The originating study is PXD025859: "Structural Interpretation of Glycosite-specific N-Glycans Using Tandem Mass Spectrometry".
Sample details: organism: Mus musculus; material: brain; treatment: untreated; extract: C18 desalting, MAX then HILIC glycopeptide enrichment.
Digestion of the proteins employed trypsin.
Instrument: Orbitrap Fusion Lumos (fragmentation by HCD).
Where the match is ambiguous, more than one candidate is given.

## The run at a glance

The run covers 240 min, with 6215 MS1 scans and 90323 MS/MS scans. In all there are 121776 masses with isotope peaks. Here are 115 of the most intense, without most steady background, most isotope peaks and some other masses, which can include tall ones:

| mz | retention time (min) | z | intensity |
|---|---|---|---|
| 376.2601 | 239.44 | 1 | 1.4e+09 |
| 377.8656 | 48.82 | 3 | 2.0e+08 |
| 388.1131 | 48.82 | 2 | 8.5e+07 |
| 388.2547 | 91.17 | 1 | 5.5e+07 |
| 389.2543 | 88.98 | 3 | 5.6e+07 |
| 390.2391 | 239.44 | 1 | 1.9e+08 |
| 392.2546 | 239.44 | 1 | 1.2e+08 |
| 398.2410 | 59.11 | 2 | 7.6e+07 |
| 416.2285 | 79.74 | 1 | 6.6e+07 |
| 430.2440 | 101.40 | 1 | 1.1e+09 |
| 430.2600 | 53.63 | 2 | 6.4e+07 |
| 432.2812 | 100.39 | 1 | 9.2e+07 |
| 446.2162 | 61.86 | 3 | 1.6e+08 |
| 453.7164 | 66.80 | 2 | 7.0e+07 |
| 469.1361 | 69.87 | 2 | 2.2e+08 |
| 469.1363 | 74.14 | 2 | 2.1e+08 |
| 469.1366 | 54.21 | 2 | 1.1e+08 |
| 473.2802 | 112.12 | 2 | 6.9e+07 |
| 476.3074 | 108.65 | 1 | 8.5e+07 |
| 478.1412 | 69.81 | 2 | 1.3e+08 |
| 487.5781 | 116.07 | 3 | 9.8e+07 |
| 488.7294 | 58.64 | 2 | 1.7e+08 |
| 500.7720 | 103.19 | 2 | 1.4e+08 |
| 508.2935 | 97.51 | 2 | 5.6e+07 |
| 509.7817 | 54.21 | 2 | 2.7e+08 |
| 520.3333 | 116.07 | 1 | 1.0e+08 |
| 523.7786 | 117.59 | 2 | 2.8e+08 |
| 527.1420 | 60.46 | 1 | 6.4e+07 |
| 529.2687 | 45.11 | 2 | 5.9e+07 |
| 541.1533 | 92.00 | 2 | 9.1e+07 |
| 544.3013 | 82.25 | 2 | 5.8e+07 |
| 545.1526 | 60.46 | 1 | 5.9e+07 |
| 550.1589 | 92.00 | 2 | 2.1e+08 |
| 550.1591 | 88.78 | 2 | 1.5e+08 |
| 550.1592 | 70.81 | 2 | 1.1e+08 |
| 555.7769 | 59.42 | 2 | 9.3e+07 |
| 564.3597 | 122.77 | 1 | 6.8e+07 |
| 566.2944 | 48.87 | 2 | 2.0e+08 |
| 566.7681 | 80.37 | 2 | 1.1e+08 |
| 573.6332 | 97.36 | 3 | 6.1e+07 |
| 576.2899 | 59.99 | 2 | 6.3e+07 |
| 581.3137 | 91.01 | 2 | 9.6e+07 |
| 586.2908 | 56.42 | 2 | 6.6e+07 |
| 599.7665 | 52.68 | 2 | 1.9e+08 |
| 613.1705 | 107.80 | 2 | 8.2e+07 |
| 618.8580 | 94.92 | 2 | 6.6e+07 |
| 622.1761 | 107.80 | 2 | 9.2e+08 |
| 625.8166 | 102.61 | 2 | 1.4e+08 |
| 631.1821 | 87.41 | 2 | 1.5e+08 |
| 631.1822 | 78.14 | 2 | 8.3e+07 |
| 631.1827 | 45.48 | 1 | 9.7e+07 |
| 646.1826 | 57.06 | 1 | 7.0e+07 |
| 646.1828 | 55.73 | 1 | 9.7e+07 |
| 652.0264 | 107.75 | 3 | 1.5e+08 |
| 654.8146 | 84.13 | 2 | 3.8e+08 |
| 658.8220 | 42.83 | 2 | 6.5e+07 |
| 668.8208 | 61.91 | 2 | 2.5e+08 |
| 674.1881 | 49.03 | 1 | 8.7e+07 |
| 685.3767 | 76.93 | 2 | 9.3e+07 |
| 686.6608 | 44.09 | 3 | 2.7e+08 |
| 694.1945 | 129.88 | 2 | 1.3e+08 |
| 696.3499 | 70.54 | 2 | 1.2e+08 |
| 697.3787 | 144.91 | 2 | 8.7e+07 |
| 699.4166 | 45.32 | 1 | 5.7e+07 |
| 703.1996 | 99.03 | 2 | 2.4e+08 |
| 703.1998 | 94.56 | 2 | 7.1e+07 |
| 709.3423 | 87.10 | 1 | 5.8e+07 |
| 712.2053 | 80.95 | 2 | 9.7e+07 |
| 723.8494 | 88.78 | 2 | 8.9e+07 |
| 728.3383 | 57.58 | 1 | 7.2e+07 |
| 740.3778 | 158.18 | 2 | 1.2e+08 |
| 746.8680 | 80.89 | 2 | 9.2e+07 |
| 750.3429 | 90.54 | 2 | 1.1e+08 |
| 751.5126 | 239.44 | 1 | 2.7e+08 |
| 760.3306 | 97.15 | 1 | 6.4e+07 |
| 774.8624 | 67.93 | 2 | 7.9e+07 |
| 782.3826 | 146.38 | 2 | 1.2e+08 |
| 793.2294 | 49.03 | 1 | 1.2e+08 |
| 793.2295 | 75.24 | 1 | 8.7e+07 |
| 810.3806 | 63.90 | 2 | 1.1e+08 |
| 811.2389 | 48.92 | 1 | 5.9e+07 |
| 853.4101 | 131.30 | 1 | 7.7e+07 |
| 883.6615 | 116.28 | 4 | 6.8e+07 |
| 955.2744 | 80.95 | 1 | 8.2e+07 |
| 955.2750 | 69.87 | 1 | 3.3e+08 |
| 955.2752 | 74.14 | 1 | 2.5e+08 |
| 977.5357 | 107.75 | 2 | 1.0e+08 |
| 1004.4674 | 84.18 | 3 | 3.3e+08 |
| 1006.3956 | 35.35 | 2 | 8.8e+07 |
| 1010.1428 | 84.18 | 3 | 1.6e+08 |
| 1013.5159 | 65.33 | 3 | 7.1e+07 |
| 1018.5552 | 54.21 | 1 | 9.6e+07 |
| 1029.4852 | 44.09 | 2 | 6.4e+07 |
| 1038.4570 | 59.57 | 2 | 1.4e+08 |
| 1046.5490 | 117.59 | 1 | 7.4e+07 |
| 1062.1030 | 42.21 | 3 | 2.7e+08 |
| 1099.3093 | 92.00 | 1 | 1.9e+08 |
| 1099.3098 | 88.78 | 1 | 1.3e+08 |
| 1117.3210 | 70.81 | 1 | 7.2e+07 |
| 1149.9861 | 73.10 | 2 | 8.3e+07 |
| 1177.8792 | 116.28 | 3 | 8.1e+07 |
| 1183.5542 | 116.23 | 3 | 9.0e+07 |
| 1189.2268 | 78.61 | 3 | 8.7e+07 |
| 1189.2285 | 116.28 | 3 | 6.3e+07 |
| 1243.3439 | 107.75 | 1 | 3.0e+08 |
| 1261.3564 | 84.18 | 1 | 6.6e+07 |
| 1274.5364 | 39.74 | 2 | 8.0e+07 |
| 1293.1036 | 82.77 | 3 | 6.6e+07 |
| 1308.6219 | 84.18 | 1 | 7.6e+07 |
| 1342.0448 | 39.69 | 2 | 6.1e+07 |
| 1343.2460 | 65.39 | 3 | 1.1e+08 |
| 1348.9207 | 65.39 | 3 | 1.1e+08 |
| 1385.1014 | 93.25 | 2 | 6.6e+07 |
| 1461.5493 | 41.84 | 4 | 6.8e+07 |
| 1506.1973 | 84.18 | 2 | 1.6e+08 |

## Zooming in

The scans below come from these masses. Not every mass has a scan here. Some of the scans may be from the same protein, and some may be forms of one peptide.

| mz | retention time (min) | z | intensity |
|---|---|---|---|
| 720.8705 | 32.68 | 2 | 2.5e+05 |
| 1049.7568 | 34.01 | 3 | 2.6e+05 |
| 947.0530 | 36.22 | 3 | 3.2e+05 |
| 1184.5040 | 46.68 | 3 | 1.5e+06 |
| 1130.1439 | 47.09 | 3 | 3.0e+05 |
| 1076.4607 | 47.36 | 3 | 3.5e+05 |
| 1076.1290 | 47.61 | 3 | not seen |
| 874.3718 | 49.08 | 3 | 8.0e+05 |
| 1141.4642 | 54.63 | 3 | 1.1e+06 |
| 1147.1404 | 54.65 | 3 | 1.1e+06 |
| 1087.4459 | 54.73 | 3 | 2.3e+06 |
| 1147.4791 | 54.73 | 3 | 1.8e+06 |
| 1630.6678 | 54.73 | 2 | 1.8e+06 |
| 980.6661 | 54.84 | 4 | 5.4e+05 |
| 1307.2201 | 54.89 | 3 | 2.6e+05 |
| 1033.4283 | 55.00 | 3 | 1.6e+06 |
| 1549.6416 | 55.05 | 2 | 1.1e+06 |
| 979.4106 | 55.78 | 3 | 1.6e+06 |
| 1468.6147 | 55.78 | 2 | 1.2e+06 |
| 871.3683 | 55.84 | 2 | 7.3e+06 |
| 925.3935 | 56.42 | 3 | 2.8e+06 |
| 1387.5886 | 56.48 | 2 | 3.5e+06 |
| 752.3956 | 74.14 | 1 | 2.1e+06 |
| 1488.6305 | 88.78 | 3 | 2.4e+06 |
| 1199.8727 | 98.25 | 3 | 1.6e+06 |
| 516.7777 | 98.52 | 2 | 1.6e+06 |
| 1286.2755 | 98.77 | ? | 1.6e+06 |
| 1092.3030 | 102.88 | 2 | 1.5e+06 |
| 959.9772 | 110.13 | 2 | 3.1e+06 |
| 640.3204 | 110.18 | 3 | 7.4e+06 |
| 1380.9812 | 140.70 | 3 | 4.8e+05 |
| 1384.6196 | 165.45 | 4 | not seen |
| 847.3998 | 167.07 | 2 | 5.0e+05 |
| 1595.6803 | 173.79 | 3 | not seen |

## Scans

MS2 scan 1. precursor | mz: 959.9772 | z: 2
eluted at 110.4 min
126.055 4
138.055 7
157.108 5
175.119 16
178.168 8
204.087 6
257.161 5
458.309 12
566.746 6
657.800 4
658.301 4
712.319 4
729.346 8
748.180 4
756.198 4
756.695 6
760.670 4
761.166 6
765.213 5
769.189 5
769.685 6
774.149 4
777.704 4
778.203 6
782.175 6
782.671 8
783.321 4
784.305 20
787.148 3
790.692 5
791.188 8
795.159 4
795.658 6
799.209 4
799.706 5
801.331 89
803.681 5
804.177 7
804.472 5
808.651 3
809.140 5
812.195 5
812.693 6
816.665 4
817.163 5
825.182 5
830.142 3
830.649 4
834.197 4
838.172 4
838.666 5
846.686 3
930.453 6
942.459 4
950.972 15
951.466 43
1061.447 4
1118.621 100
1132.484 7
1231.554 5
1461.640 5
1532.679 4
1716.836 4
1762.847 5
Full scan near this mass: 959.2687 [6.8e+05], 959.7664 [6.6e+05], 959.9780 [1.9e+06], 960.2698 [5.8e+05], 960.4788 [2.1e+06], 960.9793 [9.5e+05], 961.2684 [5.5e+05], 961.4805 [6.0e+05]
Call: RPSANC[Carbamidomethyl]DPYAVTEAIVR
Reliability: very strong
Close rivals: none close
Assigned peaks:
y1 175.119
y4 458.309
y10 1118.621
y16 1762.847
b7 801.331
b9 1061.447
b10 1132.484
b10++ 566.746
b11 1231.554
b13 1461.640
b14 1532.679
y1-H2O 157.108
y2-NH3 257.161
b7-H2O 783.321
b7-NH3 784.305
b12-H2O++ 657.800
precursor-H2O++ 950.972
precursor-NH3++ 951.466
b12-H2O++ iso1 658.301

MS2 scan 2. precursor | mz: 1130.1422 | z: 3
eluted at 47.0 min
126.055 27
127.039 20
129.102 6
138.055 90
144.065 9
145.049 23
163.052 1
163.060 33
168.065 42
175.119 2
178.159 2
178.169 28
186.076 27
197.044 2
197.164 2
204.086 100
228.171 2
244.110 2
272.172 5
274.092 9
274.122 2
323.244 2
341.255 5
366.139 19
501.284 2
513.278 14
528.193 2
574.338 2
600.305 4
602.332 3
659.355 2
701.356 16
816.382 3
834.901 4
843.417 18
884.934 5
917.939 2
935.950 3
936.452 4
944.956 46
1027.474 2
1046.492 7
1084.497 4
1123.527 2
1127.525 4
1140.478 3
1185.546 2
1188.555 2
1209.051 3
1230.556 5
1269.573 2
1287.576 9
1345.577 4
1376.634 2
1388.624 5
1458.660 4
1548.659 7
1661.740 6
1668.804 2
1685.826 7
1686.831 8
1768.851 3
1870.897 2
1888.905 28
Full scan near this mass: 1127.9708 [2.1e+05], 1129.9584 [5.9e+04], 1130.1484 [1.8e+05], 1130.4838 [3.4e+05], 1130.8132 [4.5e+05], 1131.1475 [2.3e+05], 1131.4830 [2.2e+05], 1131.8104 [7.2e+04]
Call: KVIC[Carbamidomethyl]TGPNDTSPGSPR, glycosylated (about 1703 Da of glycan, composition uncertain)
Reliability: strong
Close rivals: none close
Assigned peaks:
y1 175.119
y2 272.172
y5 513.278
y6 600.305
y7 701.356
y8 816.382
y10 1027.474
y11 1084.497
y12 1185.546
y13 1345.577
y14 1458.660
b2 228.171
b3 341.255
b4 501.284
b5 602.332
b6 659.355
b3-H2O 323.244
a5 574.338
HexNAc fragment oxonium 138.055
HexNAc fragment oxonium 144.065
HexNAc-2H2O oxonium 168.065
HexNAc-H2O oxonium 186.076
HexNAc oxonium 204.086
HexHexNAc oxonium 366.139
Hex2HexNAc oxonium 528.193
Y0++ 843.417
Y1++ 944.956
Y2++ 1046.492
Y3++ 1127.525
Y0 1685.826
Y1 1888.905
internal IC[Carbamidomethyl] 274.122
Y0 iso1 1686.831

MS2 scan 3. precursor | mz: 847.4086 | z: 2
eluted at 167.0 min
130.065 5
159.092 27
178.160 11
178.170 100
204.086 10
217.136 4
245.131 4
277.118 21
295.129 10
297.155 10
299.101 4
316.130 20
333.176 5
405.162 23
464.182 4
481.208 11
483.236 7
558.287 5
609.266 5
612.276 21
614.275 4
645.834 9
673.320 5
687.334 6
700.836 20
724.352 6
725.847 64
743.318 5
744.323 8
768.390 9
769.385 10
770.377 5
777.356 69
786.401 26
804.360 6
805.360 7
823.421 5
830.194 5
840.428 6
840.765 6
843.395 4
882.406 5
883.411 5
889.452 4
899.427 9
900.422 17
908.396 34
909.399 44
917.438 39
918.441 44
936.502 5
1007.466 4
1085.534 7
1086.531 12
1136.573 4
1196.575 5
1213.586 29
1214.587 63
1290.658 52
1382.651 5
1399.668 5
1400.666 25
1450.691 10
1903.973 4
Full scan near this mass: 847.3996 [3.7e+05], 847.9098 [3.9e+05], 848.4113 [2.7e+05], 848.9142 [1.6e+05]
Call: ITGTNAEVMPAQWEF
Reliability: strong
Close rivals: none close
Assigned peaks:
y2 295.129
y3 481.208
y4 609.266
y6 777.356
y7 908.396
y8 1007.466
b6 558.287
b7 687.334
b8 786.401
b9 917.438
b11 1085.534
b12 1213.586
b13 1399.668
y2-H2O 277.118
b8-H2O 768.390
b9-H2O 899.427
b13-NH3 1382.651
internal PAQ 297.155
internal PAQW 483.236
internal PAQWE 612.276
imm. W 159.092
b9 iso1 918.441

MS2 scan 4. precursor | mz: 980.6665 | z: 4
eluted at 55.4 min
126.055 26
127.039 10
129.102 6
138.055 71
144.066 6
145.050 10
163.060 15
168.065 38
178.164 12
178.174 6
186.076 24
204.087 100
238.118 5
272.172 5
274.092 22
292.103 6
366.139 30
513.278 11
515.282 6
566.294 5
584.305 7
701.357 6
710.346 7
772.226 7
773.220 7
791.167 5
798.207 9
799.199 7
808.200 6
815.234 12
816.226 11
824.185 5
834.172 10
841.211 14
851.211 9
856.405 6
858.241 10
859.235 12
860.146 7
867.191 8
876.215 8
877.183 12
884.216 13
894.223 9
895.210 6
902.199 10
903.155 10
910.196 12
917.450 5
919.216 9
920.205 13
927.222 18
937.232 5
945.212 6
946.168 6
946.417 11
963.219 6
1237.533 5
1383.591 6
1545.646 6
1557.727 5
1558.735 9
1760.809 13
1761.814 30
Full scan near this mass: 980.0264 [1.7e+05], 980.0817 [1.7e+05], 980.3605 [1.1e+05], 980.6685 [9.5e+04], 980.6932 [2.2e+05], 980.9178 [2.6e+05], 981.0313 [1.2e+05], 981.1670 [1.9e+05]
Call: VIC[Carbamidomethyl]TGPNDTSPGSPR carrying about 2362 Da of N-glycan of unsettled composition
Reliability: strong
Close rivals: none close
Assigned peaks:
y2 272.172
y5 513.278
y7 701.357
HexNAc fragment oxonium 138.055
HexNAc fragment oxonium 144.066
HexNAc-2H2O oxonium 168.065
HexNAc-H2O oxonium 186.076
HexNAc oxonium 204.087
HexHexNAc oxonium 366.139
Y0 1557.727
Y1 1760.809
Y0 iso1 1558.735

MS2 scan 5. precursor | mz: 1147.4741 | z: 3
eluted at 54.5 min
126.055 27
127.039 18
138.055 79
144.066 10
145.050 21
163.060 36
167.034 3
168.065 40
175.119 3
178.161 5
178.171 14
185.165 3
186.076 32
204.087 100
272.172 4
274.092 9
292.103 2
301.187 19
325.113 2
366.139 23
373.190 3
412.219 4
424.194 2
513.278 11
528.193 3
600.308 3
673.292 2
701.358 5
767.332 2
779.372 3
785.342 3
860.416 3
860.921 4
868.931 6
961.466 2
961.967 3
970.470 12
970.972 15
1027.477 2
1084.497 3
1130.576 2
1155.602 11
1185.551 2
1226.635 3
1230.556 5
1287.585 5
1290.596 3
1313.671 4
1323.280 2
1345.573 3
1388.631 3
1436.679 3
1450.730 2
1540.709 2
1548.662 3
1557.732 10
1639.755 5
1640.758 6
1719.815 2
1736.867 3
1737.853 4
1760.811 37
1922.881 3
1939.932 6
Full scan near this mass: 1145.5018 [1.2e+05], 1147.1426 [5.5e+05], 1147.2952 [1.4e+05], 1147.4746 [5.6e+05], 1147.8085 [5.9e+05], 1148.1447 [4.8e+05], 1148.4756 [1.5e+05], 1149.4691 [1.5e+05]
Call: VIC[Carbamidomethyl]TGPNDTSPGSPR with an N-glycan of about 1882 Da, composition not settled, taking the precursor as the M+1 isotope peak
Reliability: strong
Close rivals: none close
Assigned peaks:
y1 175.119
y2 272.172
y5 513.278
y6 600.308
y7 701.358
y10 1027.477
y11 1084.497
y12 1185.551
y13 1345.573
y13++ 673.292
b3 373.190
a2 185.165
HexNAc fragment oxonium 138.055
HexNAc fragment oxonium 144.066
HexNAc-2H2O oxonium 168.065
HexNAc-H2O oxonium 186.076
HexNAc oxonium 204.087
NeuAc-H2O oxonium 274.092
NeuAc oxonium 292.103
HexHexNAc oxonium 366.139
Hex2HexNAc oxonium 528.193
Y0++ 779.372
Y0 1557.732
Y1 1760.811

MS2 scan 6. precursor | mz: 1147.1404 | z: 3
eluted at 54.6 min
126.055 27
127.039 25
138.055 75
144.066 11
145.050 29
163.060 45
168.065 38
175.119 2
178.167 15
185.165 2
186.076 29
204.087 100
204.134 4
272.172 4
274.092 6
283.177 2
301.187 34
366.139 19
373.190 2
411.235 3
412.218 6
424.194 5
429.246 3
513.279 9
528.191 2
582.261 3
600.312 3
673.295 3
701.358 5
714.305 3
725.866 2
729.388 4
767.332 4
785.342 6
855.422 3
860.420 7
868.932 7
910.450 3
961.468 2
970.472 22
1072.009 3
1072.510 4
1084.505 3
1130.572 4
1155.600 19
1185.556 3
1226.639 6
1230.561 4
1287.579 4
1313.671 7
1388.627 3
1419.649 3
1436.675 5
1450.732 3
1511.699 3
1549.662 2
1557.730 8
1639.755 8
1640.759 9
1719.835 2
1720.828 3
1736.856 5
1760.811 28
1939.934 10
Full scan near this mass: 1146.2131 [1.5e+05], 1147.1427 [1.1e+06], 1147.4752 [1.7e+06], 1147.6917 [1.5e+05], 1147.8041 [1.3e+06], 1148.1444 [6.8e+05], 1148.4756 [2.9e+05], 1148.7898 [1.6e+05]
Call: VIC[Carbamidomethyl]TGPNDTSPGSPR carrying about 1882 Da of N-glycan of unsettled composition
Reliability: strong
Close rivals: none close
Assigned peaks:
y1 175.119
y2 272.172
y5 513.279
y6 600.312
y7 701.358
y11 1084.505
y12 1185.556
y13++ 673.295
b3 373.190
a2 185.165
HexNAc fragment oxonium 138.055
HexNAc fragment oxonium 144.066
HexNAc-2H2O oxonium 168.065
HexNAc-H2O oxonium 186.076
HexNAc oxonium 204.087
NeuAc-H2O oxonium 274.092
HexHexNAc oxonium 366.139
Hex2HexNAc oxonium 528.191
Y0 1557.730
Y1 1760.811

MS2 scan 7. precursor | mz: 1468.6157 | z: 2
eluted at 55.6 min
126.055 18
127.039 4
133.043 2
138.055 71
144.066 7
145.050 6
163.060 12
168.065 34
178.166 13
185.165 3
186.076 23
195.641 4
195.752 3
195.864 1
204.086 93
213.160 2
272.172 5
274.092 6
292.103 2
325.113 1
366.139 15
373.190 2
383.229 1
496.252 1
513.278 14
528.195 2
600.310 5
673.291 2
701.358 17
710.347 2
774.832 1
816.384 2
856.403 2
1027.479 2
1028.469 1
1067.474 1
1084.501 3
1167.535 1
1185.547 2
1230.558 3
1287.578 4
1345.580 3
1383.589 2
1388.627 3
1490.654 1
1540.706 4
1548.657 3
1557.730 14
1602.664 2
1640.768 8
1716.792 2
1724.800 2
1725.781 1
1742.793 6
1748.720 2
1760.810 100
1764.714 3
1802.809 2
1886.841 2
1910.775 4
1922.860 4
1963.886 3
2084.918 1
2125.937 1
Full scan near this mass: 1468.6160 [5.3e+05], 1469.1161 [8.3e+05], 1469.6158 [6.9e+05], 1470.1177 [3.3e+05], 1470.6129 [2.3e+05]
Call: VIC[Carbamidomethyl]TGPNDTSPGSPR plus an N-glycan near 1378 Da; its composition is open
Reliability: strong
Close rivals: none close
Assigned peaks:
y2 272.172
y5 513.278
y6 600.310
y7 701.358
y8 816.384
y10 1027.479
y11 1084.501
y12 1185.547
y13 1345.580
y13++ 673.291
b2 213.160
b3 373.190
y5-NH3 496.252
y11-NH3 1067.474
y12-H2O 1167.535
a2 185.165
HexNAc fragment oxonium 138.055
HexNAc fragment oxonium 144.066
HexNAc-2H2O oxonium 168.065
HexNAc-H2O oxonium 186.076
HexNAc oxonium 204.086
HexHexNAc oxonium 366.139
Hex2HexNAc oxonium 528.195
Y0 1557.730
Y1 1760.810
Y2 1963.886
Y3 2125.937
imm. C(cam) 133.043

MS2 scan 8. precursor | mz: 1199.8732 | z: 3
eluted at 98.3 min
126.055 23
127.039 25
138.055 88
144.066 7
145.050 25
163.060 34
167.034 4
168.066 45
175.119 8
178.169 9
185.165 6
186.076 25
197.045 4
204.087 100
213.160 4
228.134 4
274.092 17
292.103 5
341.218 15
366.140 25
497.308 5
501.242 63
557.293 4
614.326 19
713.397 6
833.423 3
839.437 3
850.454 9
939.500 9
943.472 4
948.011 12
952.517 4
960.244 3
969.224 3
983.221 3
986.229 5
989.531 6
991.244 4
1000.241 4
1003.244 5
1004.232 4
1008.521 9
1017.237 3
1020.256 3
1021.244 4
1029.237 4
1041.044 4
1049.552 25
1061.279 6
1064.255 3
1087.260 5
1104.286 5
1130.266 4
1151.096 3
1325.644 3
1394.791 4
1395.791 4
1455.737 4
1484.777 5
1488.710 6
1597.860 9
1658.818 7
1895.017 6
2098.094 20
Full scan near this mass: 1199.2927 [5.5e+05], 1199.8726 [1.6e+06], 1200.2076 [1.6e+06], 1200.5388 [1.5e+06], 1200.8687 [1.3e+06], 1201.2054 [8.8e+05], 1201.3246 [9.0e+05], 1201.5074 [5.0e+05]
Call: LVQVGIYNGTHVIPNDR with an N-glycan of about 1703 Da, composition not settled
Reliability: strong
Close rivals: none close
Assigned peaks:
y1 175.119
y4 501.242
y5 614.326
y6 713.397
y7 850.454
y9 1008.521
y13 1455.737
b2 213.160
b3 341.218
b5 497.308
b13 1394.791
y7-NH3 833.423
a2 185.165
HexNAc fragment oxonium 138.055
HexNAc fragment oxonium 144.066
HexNAc-2H2O oxonium 168.066
HexNAc-H2O oxonium 186.076
HexNAc oxonium 204.087
HexHexNAc oxonium 366.140
Y0++ 948.011
Y1++ 1049.552
Y2++ 1151.096
Y0 1895.017
Y1 2098.094
internal VQ 228.134
b13 iso1 1395.791

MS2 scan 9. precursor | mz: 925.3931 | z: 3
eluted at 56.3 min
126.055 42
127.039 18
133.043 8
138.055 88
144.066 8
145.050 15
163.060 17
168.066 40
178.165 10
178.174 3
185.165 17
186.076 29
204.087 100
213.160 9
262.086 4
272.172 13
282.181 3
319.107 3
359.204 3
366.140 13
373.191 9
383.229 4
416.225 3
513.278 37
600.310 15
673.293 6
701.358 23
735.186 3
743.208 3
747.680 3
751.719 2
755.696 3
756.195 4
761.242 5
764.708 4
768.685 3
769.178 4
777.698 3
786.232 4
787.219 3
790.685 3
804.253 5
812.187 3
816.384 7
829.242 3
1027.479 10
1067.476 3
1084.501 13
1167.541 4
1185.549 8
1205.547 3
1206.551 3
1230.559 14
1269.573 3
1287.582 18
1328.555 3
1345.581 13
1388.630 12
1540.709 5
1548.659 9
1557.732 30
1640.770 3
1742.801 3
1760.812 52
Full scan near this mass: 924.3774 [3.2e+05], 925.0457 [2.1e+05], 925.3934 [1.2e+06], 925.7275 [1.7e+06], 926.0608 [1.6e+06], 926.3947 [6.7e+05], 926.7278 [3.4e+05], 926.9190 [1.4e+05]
Call: VIC[Carbamidomethyl]TGPN[Glycan:HexNAc2Hex5]DTSPGSPR
Reliability: strong
Close rivals: none close
Assigned peaks:
y2 272.172
y3 359.204
y4 416.225
y5 513.278
y6 600.310
y7 701.358
y8 816.384
y10 1027.479
y11 1084.501
y12 1185.549
y13 1345.581
y13++ 673.293
b2 213.160
b3 373.191
y11-NH3 1067.476
y12-H2O 1167.541
y13-NH3 1328.555
a2 185.165
HexNAc fragment oxonium 138.055
HexNAc fragment oxonium 144.066
HexNAc-2H2O oxonium 168.066
HexNAc-H2O oxonium 186.076
HexNAc oxonium 204.087
HexHexNAc oxonium 366.140
Y0 1557.732
Y1 1760.812
internal C[Carbamidomethyl]T 262.086
internal C[Carbamidomethyl]TG 319.107
imm. C(cam) 133.043

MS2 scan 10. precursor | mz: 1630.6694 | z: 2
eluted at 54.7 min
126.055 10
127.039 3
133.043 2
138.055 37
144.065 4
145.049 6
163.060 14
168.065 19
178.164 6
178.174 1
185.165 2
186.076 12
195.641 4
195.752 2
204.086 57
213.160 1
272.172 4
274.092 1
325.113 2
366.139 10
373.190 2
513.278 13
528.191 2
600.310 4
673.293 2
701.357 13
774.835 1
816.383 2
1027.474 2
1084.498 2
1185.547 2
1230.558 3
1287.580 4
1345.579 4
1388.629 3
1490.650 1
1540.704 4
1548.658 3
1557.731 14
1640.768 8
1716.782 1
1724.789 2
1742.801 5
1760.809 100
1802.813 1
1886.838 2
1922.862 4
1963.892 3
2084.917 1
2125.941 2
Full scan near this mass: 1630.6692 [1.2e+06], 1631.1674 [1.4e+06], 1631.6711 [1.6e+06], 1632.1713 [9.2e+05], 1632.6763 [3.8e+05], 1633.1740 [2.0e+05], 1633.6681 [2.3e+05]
Call: VIC[Carbamidomethyl]TGPN[Glycan:HexNAc2Hex8]DTSPGSPR
Reliability: strong
Close rivals: none close
Assigned peaks:
y2 272.172
y5 513.278
y6 600.310
y7 701.357
y8 816.383
y10 1027.474
y11 1084.498
y12 1185.547
y13 1345.579
y13++ 673.293
b2 213.160
b3 373.190
a2 185.165
HexNAc fragment oxonium 138.055
HexNAc fragment oxonium 144.065
HexNAc-2H2O oxonium 168.065
HexNAc-H2O oxonium 186.076
HexNAc oxonium 204.086
HexHexNAc oxonium 366.139
Hex2HexNAc oxonium 528.191
Y0 1557.731
Y1 1760.809
Y2 1963.892
Y3 2125.941
imm. C(cam) 133.043

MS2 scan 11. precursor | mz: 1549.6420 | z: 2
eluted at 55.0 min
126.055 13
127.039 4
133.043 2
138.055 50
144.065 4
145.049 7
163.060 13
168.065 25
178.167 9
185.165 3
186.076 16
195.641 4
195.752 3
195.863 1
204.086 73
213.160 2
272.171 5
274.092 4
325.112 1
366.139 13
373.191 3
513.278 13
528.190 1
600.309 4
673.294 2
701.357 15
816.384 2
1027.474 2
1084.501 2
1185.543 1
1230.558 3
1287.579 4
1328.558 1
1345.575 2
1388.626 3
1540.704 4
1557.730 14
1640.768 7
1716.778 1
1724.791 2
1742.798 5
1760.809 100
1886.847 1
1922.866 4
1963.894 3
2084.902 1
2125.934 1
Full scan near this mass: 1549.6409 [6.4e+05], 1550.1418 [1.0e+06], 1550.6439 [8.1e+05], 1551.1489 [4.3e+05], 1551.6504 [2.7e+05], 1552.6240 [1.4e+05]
Call: VIC[Carbamidomethyl]TGPN[Glycan:HexNAc2Hex7]DTSPGSPR
Reliability: strong
Close rivals: none close
Assigned peaks:
y2 272.171
y5 513.278
y6 600.309
y7 701.357
y8 816.384
y10 1027.474
y11 1084.501
y12 1185.543
y13 1345.575
y13++ 673.294
b2 213.160
b3 373.191
y13-NH3 1328.558
a2 185.165
HexNAc fragment oxonium 138.055
HexNAc fragment oxonium 144.065
HexNAc-2H2O oxonium 168.065
HexNAc-H2O oxonium 186.076
HexNAc oxonium 204.086
HexHexNAc oxonium 366.139
Hex2HexNAc oxonium 528.190
Y0 1557.730
Y1 1760.809
Y2 1963.894
Y3 2125.934
imm. C(cam) 133.043

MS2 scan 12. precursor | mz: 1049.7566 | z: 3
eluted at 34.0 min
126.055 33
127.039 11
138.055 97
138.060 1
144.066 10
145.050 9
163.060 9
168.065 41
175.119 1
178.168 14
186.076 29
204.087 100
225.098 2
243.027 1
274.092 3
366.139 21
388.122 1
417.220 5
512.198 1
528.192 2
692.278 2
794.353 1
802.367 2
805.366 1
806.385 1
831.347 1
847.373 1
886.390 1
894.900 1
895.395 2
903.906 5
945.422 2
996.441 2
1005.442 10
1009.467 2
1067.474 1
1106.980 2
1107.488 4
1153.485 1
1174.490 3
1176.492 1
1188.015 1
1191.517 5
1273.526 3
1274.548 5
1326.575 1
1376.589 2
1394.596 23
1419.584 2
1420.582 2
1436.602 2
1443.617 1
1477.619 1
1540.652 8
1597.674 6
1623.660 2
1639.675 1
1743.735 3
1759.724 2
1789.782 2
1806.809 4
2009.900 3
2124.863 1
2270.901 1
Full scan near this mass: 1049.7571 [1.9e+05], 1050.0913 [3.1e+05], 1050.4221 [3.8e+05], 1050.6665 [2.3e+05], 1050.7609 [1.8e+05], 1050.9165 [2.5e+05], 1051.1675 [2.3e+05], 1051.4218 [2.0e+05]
Call: GGNGTIC[Carbamidomethyl]DNQR carrying about 1956 Da of N-glycan of unsettled composition
Reliability: strong
Close rivals: none close
Assigned peaks:
y1 175.119
y3 417.220
y5 692.278
y6 805.366
y8-H2O 945.422
HexNAc fragment oxonium 138.055
HexNAc fragment oxonium 144.066
HexNAc-2H2O oxonium 168.065
HexNAc-H2O oxonium 186.076
HexNAc oxonium 204.087
HexHexNAc oxonium 366.139
HexHexNAcFuc oxonium 512.198
Hex2HexNAc oxonium 528.192
Y0 1191.517
Y1 1394.596
Y1+Fuc 1540.652
Y2 1597.674
Y2+Fuc 1743.735
Y3 1759.724

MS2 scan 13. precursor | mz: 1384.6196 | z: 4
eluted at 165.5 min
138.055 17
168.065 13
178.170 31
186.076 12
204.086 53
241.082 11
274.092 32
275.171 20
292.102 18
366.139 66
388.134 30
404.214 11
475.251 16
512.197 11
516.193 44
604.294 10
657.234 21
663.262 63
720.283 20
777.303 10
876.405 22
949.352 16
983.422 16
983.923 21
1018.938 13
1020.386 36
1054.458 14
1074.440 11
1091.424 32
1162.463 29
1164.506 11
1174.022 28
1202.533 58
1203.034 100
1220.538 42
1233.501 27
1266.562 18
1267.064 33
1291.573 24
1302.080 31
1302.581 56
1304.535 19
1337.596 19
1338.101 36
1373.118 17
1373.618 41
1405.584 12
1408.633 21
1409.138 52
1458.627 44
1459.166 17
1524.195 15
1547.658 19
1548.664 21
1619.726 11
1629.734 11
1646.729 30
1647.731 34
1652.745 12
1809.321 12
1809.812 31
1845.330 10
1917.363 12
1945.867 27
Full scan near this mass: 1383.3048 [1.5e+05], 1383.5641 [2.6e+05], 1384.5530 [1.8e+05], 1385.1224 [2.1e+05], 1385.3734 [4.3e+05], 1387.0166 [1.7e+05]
Call: no peptide assigned

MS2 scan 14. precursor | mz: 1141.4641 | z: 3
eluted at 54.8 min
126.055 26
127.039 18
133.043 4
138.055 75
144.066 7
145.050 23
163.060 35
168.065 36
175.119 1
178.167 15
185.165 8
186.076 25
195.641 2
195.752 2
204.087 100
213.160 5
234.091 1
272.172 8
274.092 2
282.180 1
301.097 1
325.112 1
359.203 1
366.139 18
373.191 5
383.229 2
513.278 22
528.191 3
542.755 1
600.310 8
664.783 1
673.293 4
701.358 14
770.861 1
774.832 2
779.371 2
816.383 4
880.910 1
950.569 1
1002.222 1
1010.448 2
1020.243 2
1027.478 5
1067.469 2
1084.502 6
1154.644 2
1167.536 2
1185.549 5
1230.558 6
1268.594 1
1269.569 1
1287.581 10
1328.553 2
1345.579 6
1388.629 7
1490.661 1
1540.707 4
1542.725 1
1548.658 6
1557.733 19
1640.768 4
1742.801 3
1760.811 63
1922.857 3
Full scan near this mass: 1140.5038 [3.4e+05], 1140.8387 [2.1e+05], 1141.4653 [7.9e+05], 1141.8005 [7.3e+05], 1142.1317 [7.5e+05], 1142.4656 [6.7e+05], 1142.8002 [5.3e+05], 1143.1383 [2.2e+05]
Call: VIC[Carbamidomethyl]TGPN[Glycan:HexNAc2Hex9]DTSPGSPR
Reliability: strong
Close rivals: none close
Assigned peaks:
y1 175.119
y2 272.172
y3 359.203
y5 513.278
y6 600.310
y7 701.358
y8 816.383
y10 1027.478
y11 1084.502
y11++ 542.755
y12 1185.549
y13 1345.579
y13++ 673.293
b2 213.160
b3 373.191
y10-NH3 1010.448
y11-NH3 1067.469
y12-H2O 1167.536
y13-NH3 1328.553
y13-NH3++ 664.783
a2 185.165
HexNAc fragment oxonium 138.055
HexNAc fragment oxonium 144.066
HexNAc-2H2O oxonium 168.065
HexNAc-H2O oxonium 186.076
HexNAc oxonium 204.087
HexHexNAc oxonium 366.139
Hex2HexNAc oxonium 528.191
Y0++ 779.371
Y1++ 880.910
Y0 1557.733
Y1 1760.811
imm. C(cam) 133.043

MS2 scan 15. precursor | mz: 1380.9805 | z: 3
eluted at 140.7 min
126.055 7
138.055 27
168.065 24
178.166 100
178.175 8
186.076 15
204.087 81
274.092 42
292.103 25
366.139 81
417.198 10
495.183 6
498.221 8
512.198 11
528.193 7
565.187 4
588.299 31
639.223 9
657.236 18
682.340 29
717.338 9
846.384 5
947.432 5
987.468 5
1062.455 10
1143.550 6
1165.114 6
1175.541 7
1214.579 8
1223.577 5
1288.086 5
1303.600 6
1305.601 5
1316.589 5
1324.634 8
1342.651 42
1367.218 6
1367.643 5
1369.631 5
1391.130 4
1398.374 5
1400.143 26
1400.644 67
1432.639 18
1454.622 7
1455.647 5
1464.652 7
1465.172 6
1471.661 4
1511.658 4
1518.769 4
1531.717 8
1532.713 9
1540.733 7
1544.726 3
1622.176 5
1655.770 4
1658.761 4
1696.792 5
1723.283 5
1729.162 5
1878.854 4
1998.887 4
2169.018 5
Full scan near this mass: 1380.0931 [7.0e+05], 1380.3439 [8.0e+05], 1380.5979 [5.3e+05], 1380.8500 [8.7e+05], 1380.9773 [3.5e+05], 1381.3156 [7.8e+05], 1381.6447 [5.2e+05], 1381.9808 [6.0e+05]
Call: VVTSPDVQTSEAQPQEGEDGLGSANLVEQLDTEEPEQSK
Reliability: strong
Close rivals: none close
Assigned peaks:
y5 588.299
y6 717.338
y7 846.384
y8 947.432
y9 1062.455
y10 1175.541
y11 1303.600
y12 1432.639
y13 1531.717
y18++ 987.468
y26++ 1400.143
b11 1143.550
b12 1214.579
b13 1342.651
b16 1696.792
y26-H2O++ 1391.130
y27-NH3++ 1455.647
b13-H2O 1324.634
y26++ iso1 1400.644
y13 iso1 1532.713

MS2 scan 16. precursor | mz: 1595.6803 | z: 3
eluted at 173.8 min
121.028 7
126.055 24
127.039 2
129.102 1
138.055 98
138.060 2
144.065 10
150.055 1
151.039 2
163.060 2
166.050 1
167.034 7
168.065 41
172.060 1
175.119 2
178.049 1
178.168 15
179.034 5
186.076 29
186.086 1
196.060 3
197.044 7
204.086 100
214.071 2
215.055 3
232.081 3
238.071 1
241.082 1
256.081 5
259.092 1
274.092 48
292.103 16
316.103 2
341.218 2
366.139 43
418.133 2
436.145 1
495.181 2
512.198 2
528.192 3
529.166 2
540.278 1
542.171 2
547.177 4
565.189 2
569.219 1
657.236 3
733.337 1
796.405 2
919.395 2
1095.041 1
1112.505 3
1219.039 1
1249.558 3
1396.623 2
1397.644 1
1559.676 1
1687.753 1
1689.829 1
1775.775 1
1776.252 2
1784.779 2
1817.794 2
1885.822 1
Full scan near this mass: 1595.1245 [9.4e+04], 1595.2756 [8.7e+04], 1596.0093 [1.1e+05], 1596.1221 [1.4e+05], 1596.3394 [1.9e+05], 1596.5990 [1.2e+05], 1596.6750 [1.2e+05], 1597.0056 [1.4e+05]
Call: unknown

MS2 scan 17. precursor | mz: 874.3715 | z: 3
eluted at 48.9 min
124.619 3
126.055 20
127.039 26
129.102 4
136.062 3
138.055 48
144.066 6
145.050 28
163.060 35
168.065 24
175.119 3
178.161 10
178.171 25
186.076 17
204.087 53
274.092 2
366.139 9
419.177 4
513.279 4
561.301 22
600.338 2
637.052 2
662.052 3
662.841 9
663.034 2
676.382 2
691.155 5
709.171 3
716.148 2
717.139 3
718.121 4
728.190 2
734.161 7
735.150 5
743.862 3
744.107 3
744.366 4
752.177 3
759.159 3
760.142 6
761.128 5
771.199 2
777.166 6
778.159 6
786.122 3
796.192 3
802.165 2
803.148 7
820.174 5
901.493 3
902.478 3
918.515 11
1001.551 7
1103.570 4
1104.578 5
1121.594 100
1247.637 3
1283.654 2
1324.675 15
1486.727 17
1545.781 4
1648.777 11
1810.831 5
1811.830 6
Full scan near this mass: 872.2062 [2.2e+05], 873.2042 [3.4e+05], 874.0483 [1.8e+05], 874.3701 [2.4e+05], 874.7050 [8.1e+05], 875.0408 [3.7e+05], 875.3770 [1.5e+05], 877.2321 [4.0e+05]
Call: KN[Glycan:HexNAc2Hex8]WTITR
Reliability: strong
Close rivals: none close
Assigned peaks:
y1 175.119
y5 676.382
HexNAc fragment oxonium 138.055
HexNAc fragment oxonium 144.066
HexNAc-2H2O oxonium 168.065
HexNAc-H2O oxonium 186.076
HexNAc oxonium 204.087
HexHexNAc oxonium 366.139
Y1++ 561.301
Y2++ 662.841
Y3++ 743.862
Y0 918.515
Y1 1121.594
Y2 1324.675
Y3 1486.727
Y4 1648.777
Y5 1810.831
Y3++ iso1 744.366
Y5 iso1 1811.830

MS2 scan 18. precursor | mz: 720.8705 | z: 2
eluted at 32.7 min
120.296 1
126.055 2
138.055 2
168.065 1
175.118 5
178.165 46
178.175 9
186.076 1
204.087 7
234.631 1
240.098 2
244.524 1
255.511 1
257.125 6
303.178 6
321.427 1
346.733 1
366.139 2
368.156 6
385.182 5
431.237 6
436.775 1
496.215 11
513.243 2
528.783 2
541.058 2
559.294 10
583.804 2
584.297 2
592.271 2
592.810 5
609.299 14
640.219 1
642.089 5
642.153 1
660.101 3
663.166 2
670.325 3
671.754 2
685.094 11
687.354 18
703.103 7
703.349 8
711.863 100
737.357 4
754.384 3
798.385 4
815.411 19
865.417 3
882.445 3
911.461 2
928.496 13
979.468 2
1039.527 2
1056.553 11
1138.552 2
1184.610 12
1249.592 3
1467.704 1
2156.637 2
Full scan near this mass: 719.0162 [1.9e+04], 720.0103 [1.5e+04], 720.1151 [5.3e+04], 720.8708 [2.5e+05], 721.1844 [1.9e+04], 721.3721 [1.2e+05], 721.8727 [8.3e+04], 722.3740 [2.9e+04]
Call: QQQQLQQQQQR
Reliability: very strong
Close rivals: none close
Assigned peaks:
y1 175.118
y2 303.178
y3 431.237
y4 559.294
y5 687.354
y6 815.411
y7 928.496
y8 1056.553
y8++ 528.783
y9 1184.610
y9++ 592.810
b2 257.125
b3 385.182
b4 513.243
b6 754.384
b7 882.445
b9 1138.552
y5-NH3 670.325
y6-NH3 798.385
y7-NH3 911.461
y8-NH3 1039.527
y9-NH3++ 584.297
b2-NH3 240.098
b3-NH3 368.156
b4-NH3 496.215
b5-NH3 609.299
b6-NH3 737.357
b7-NH3 865.417
b10-NH3 1249.592
precursor-H2O++ 711.863

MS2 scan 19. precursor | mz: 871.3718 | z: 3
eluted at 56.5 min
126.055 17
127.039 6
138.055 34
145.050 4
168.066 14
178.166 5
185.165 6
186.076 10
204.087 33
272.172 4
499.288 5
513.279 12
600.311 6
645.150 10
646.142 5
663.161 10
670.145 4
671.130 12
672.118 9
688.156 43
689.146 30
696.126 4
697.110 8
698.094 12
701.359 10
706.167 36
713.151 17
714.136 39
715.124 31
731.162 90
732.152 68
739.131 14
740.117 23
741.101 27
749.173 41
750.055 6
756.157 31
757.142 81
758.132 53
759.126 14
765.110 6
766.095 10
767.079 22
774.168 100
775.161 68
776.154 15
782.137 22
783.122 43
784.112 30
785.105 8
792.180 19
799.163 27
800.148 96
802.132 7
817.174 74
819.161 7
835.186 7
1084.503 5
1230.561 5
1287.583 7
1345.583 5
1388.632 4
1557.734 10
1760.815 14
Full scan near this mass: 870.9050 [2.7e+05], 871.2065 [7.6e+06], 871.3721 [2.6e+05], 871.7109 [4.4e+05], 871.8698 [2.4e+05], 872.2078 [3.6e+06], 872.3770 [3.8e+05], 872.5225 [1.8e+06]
Call: VIC[Carbamidomethyl]TGPN[Glycan:HexNAc2Hex4]DTSPGSPR
Reliability: strong
Close rivals: none close
Assigned peaks:
y2 272.172
y5 513.279
y6 600.311
y7 701.359
y11 1084.503
y13 1345.583
a2 185.165
HexNAc fragment oxonium 138.055
HexNAc-2H2O oxonium 168.066
HexNAc-H2O oxonium 186.076
HexNAc oxonium 204.087
Y0 1557.734
Y1 1760.815

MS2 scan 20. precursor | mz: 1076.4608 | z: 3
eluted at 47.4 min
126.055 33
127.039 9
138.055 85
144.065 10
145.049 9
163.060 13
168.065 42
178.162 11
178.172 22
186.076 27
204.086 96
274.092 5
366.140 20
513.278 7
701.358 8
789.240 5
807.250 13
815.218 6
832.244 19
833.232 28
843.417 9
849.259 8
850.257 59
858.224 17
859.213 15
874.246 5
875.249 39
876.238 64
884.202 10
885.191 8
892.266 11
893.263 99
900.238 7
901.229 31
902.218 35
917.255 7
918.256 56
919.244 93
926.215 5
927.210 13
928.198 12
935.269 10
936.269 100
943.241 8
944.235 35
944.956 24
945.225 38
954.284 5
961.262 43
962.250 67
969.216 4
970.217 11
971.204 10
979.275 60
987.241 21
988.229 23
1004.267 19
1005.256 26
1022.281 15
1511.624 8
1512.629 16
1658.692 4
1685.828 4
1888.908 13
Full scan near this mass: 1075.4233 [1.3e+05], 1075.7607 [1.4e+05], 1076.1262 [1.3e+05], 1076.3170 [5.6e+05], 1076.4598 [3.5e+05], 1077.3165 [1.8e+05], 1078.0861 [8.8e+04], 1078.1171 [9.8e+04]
Call: unknown

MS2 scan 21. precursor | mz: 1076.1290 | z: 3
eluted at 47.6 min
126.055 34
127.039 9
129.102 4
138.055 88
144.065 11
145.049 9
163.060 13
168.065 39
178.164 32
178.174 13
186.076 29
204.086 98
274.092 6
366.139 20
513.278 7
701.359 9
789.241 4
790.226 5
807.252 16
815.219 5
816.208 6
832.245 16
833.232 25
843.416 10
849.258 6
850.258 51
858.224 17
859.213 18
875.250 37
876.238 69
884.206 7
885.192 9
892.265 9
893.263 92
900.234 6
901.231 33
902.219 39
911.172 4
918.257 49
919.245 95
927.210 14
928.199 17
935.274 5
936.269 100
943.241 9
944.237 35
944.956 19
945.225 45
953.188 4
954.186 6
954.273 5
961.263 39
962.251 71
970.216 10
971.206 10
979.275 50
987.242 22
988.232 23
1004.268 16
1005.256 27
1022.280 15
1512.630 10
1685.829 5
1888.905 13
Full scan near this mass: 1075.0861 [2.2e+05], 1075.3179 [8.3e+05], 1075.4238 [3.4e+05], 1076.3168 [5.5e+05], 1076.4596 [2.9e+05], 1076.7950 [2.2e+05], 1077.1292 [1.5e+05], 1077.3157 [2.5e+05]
Call: no reliable match

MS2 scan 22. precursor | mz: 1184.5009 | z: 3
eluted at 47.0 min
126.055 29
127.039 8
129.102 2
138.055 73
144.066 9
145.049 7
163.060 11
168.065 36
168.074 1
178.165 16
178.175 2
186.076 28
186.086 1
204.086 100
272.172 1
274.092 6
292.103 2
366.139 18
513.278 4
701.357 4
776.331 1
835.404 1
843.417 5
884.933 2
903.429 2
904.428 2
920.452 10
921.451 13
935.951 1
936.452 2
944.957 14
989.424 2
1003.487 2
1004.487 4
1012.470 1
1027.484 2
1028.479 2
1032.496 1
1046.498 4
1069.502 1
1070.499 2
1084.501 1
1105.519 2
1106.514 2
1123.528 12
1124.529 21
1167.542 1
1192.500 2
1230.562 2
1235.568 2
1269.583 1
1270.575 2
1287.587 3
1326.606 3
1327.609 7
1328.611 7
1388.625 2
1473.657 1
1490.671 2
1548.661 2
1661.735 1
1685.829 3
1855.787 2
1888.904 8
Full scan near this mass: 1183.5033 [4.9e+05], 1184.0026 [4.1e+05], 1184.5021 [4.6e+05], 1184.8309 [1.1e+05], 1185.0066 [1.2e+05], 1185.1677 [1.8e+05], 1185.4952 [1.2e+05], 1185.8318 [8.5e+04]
Call: KVIC[Carbamidomethyl]TGPNDTSPGSPR with an N-glycan of about 1865 Da, composition not settled, taking the precursor as the M+1 isotope peak
Reliability: strong
Close rivals: none close
Assigned peaks:
y2 272.172
y5 513.278
y7 701.357
y10 1027.484
y11 1084.501
y12-H2O 1167.542
b10-NH3 1069.502
HexNAc fragment oxonium 138.055
HexNAc fragment oxonium 144.066
HexNAc-2H2O oxonium 168.065
HexNAc-H2O oxonium 186.076
HexNAc oxonium 204.086
HexHexNAc oxonium 366.139
Y0++ 843.417
Y1++ 944.957
Y2++ 1046.498
Y0 1685.829
Y1 1888.904
y10 iso1 1028.479
b10-NH3 iso1 1070.499

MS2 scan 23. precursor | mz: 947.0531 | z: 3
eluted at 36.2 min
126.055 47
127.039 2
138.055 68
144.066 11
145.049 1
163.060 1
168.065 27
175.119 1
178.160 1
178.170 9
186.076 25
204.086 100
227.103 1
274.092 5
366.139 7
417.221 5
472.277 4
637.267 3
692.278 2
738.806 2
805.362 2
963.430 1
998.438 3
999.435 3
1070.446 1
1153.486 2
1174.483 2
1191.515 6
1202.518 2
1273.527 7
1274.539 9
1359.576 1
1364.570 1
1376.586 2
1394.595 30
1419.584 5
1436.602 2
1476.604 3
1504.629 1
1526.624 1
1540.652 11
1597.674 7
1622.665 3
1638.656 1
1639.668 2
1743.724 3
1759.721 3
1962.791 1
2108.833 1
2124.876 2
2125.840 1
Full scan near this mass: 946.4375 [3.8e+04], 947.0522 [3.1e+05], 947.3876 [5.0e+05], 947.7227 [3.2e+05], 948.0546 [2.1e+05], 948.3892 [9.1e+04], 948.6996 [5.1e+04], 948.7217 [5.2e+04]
Call: GGN[Glycan:HexNAc5Hex3Fuc1]GTIC[Carbamidomethyl]DNQR
Reliability: strong
Close rivals: none close
Assigned peaks:
y1 175.119
y3 417.221
y5 692.278
y6 805.362
y8 963.430
HexNAc fragment oxonium 138.055
HexNAc fragment oxonium 144.066
HexNAc-2H2O oxonium 168.065
HexNAc-H2O oxonium 186.076
HexNAc oxonium 204.086
HexHexNAc oxonium 366.139
Y0 1191.515
Y1 1394.595
Y1+Fuc 1540.652
Y2 1597.674
Y2+Fuc 1743.724
Y3 1759.721

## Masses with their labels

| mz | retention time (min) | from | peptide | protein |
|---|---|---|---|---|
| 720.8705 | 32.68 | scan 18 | QQQQLQQQQQR | Mink1 |
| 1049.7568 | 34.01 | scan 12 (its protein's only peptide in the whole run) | GGNGTIC[Carbamidomethyl]DNQR carrying about 1956 Da of N-glycan of unsettled composition | Dkk3 (rests on one peptide) |
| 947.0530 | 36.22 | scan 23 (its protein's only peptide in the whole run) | GGN[Glycan:HexNAc5Hex3Fuc1]GTIC[Carbamidomethyl]DNQR | Dkk3 (rests on one peptide) |
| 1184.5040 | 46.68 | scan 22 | KVIC[Carbamidomethyl]TGPNDTSPGSPR with an N-glycan of about 1865 Da, composition not settled, taking the precursor as the M+1 isotope peak | Grin1 |
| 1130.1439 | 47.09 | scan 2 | KVIC[Carbamidomethyl]TGPNDTSPGSPR, glycosylated (about 1703 Da of glycan, composition uncertain) | Grin1 |
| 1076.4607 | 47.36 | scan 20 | unassigned | - |
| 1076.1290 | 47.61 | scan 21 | unassigned | - |
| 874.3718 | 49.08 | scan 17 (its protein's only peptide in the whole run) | KN[Glycan:HexNAc2Hex8]WTITR | Cdh4 (rests on one peptide) |
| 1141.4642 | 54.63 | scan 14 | VIC[Carbamidomethyl]TGPN[Glycan:HexNAc2Hex9]DTSPGSPR | Grin1 |
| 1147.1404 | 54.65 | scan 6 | VIC[Carbamidomethyl]TGPNDTSPGSPR plus an N-glycan near 1882 Da; its composition is open | Grin1 |
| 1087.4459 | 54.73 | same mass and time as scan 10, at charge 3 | VIC[Carbamidomethyl]TGPN[Glycan:HexNAc2Hex8]DTSPGSPR | Grin1 |
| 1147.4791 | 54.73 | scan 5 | VIC[Carbamidomethyl]TGPNDTSPGSPR carrying about 1882 Da of N-glycan of unsettled composition, taking the precursor as the M+1 isotope peak | Grin1 |
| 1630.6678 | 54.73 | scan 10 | VIC[Carbamidomethyl]TGPN[Glycan:HexNAc2Hex8]DTSPGSPR | Grin1 |
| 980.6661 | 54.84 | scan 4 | VIC[Carbamidomethyl]TGPNDTSPGSPR carrying about 2362 Da of N-glycan of unsettled composition | Grin1 |
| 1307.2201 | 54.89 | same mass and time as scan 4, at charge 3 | VIC[Carbamidomethyl]TGPNDTSPGSPR plus an N-glycan near 2362 Da; its composition is open | Grin1 |
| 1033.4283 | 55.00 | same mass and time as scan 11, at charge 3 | VIC[Carbamidomethyl]TGPN[Glycan:HexNAc2Hex7]DTSPGSPR | Grin1 |
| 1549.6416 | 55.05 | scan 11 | VIC[Carbamidomethyl]TGPN[Glycan:HexNAc2Hex7]DTSPGSPR | Grin1 |
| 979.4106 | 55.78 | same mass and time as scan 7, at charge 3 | VIC[Carbamidomethyl]TGPNDTSPGSPR with an N-glycan of about 1378 Da, composition not settled | Grin1 |
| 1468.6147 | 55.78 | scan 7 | VIC[Carbamidomethyl]TGPNDTSPGSPR, glycosylated (about 1378 Da of glycan, composition uncertain) | Grin1 |
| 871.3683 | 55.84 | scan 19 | VIC[Carbamidomethyl]TGPN[Glycan:HexNAc2Hex4]DTSPGSPR | Grin1 |
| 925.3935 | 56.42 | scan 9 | VIC[Carbamidomethyl]TGPN[Glycan:HexNAc2Hex5]DTSPGSPR | Grin1 |
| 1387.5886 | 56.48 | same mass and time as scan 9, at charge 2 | VIC[Carbamidomethyl]TGPN[Glycan:HexNAc2Hex5]DTSPGSPR | Grin1 |
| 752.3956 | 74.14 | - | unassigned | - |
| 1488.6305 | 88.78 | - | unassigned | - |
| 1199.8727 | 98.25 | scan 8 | LVQVGIYNGTHVIPNDR plus an N-glycan near 1703 Da; its composition is open | Grin1 |
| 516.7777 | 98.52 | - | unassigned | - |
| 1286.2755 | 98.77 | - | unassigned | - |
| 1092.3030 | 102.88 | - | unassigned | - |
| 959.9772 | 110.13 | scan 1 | RPSANC[Carbamidomethyl]DPYAVTEAIVR | Glul |
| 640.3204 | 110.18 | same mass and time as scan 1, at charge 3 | RPSANC[Carbamidomethyl]DPYAVTEAIVR | Glul |
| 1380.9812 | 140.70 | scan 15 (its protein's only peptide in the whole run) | VVTSPDVQTSEAQPQEGEDGLGSANLVEQLDTEEPEQSK | Mrps27 (rests on one peptide) |
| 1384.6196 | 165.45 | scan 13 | unassigned | - |
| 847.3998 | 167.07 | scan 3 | ITGTNAEVMPAQWEF | Glul |
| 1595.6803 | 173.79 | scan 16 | unassigned | - |

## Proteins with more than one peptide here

- Scans 1 and 3: 2 peptides of Glutamine synthetase (Glul, P15105). These scans cover residues 190-204 and 341-357 of its 373 residues.
- Scans 2, 4, 5, 6, 7, 8, 9, 10, 11, 14, 19 and 22: 3 peptides of Glutamate receptor ionotropic, NMDA 1 (Grin1, P35438). These scans cover residues 361-377 and 433-448 of its 938 residues.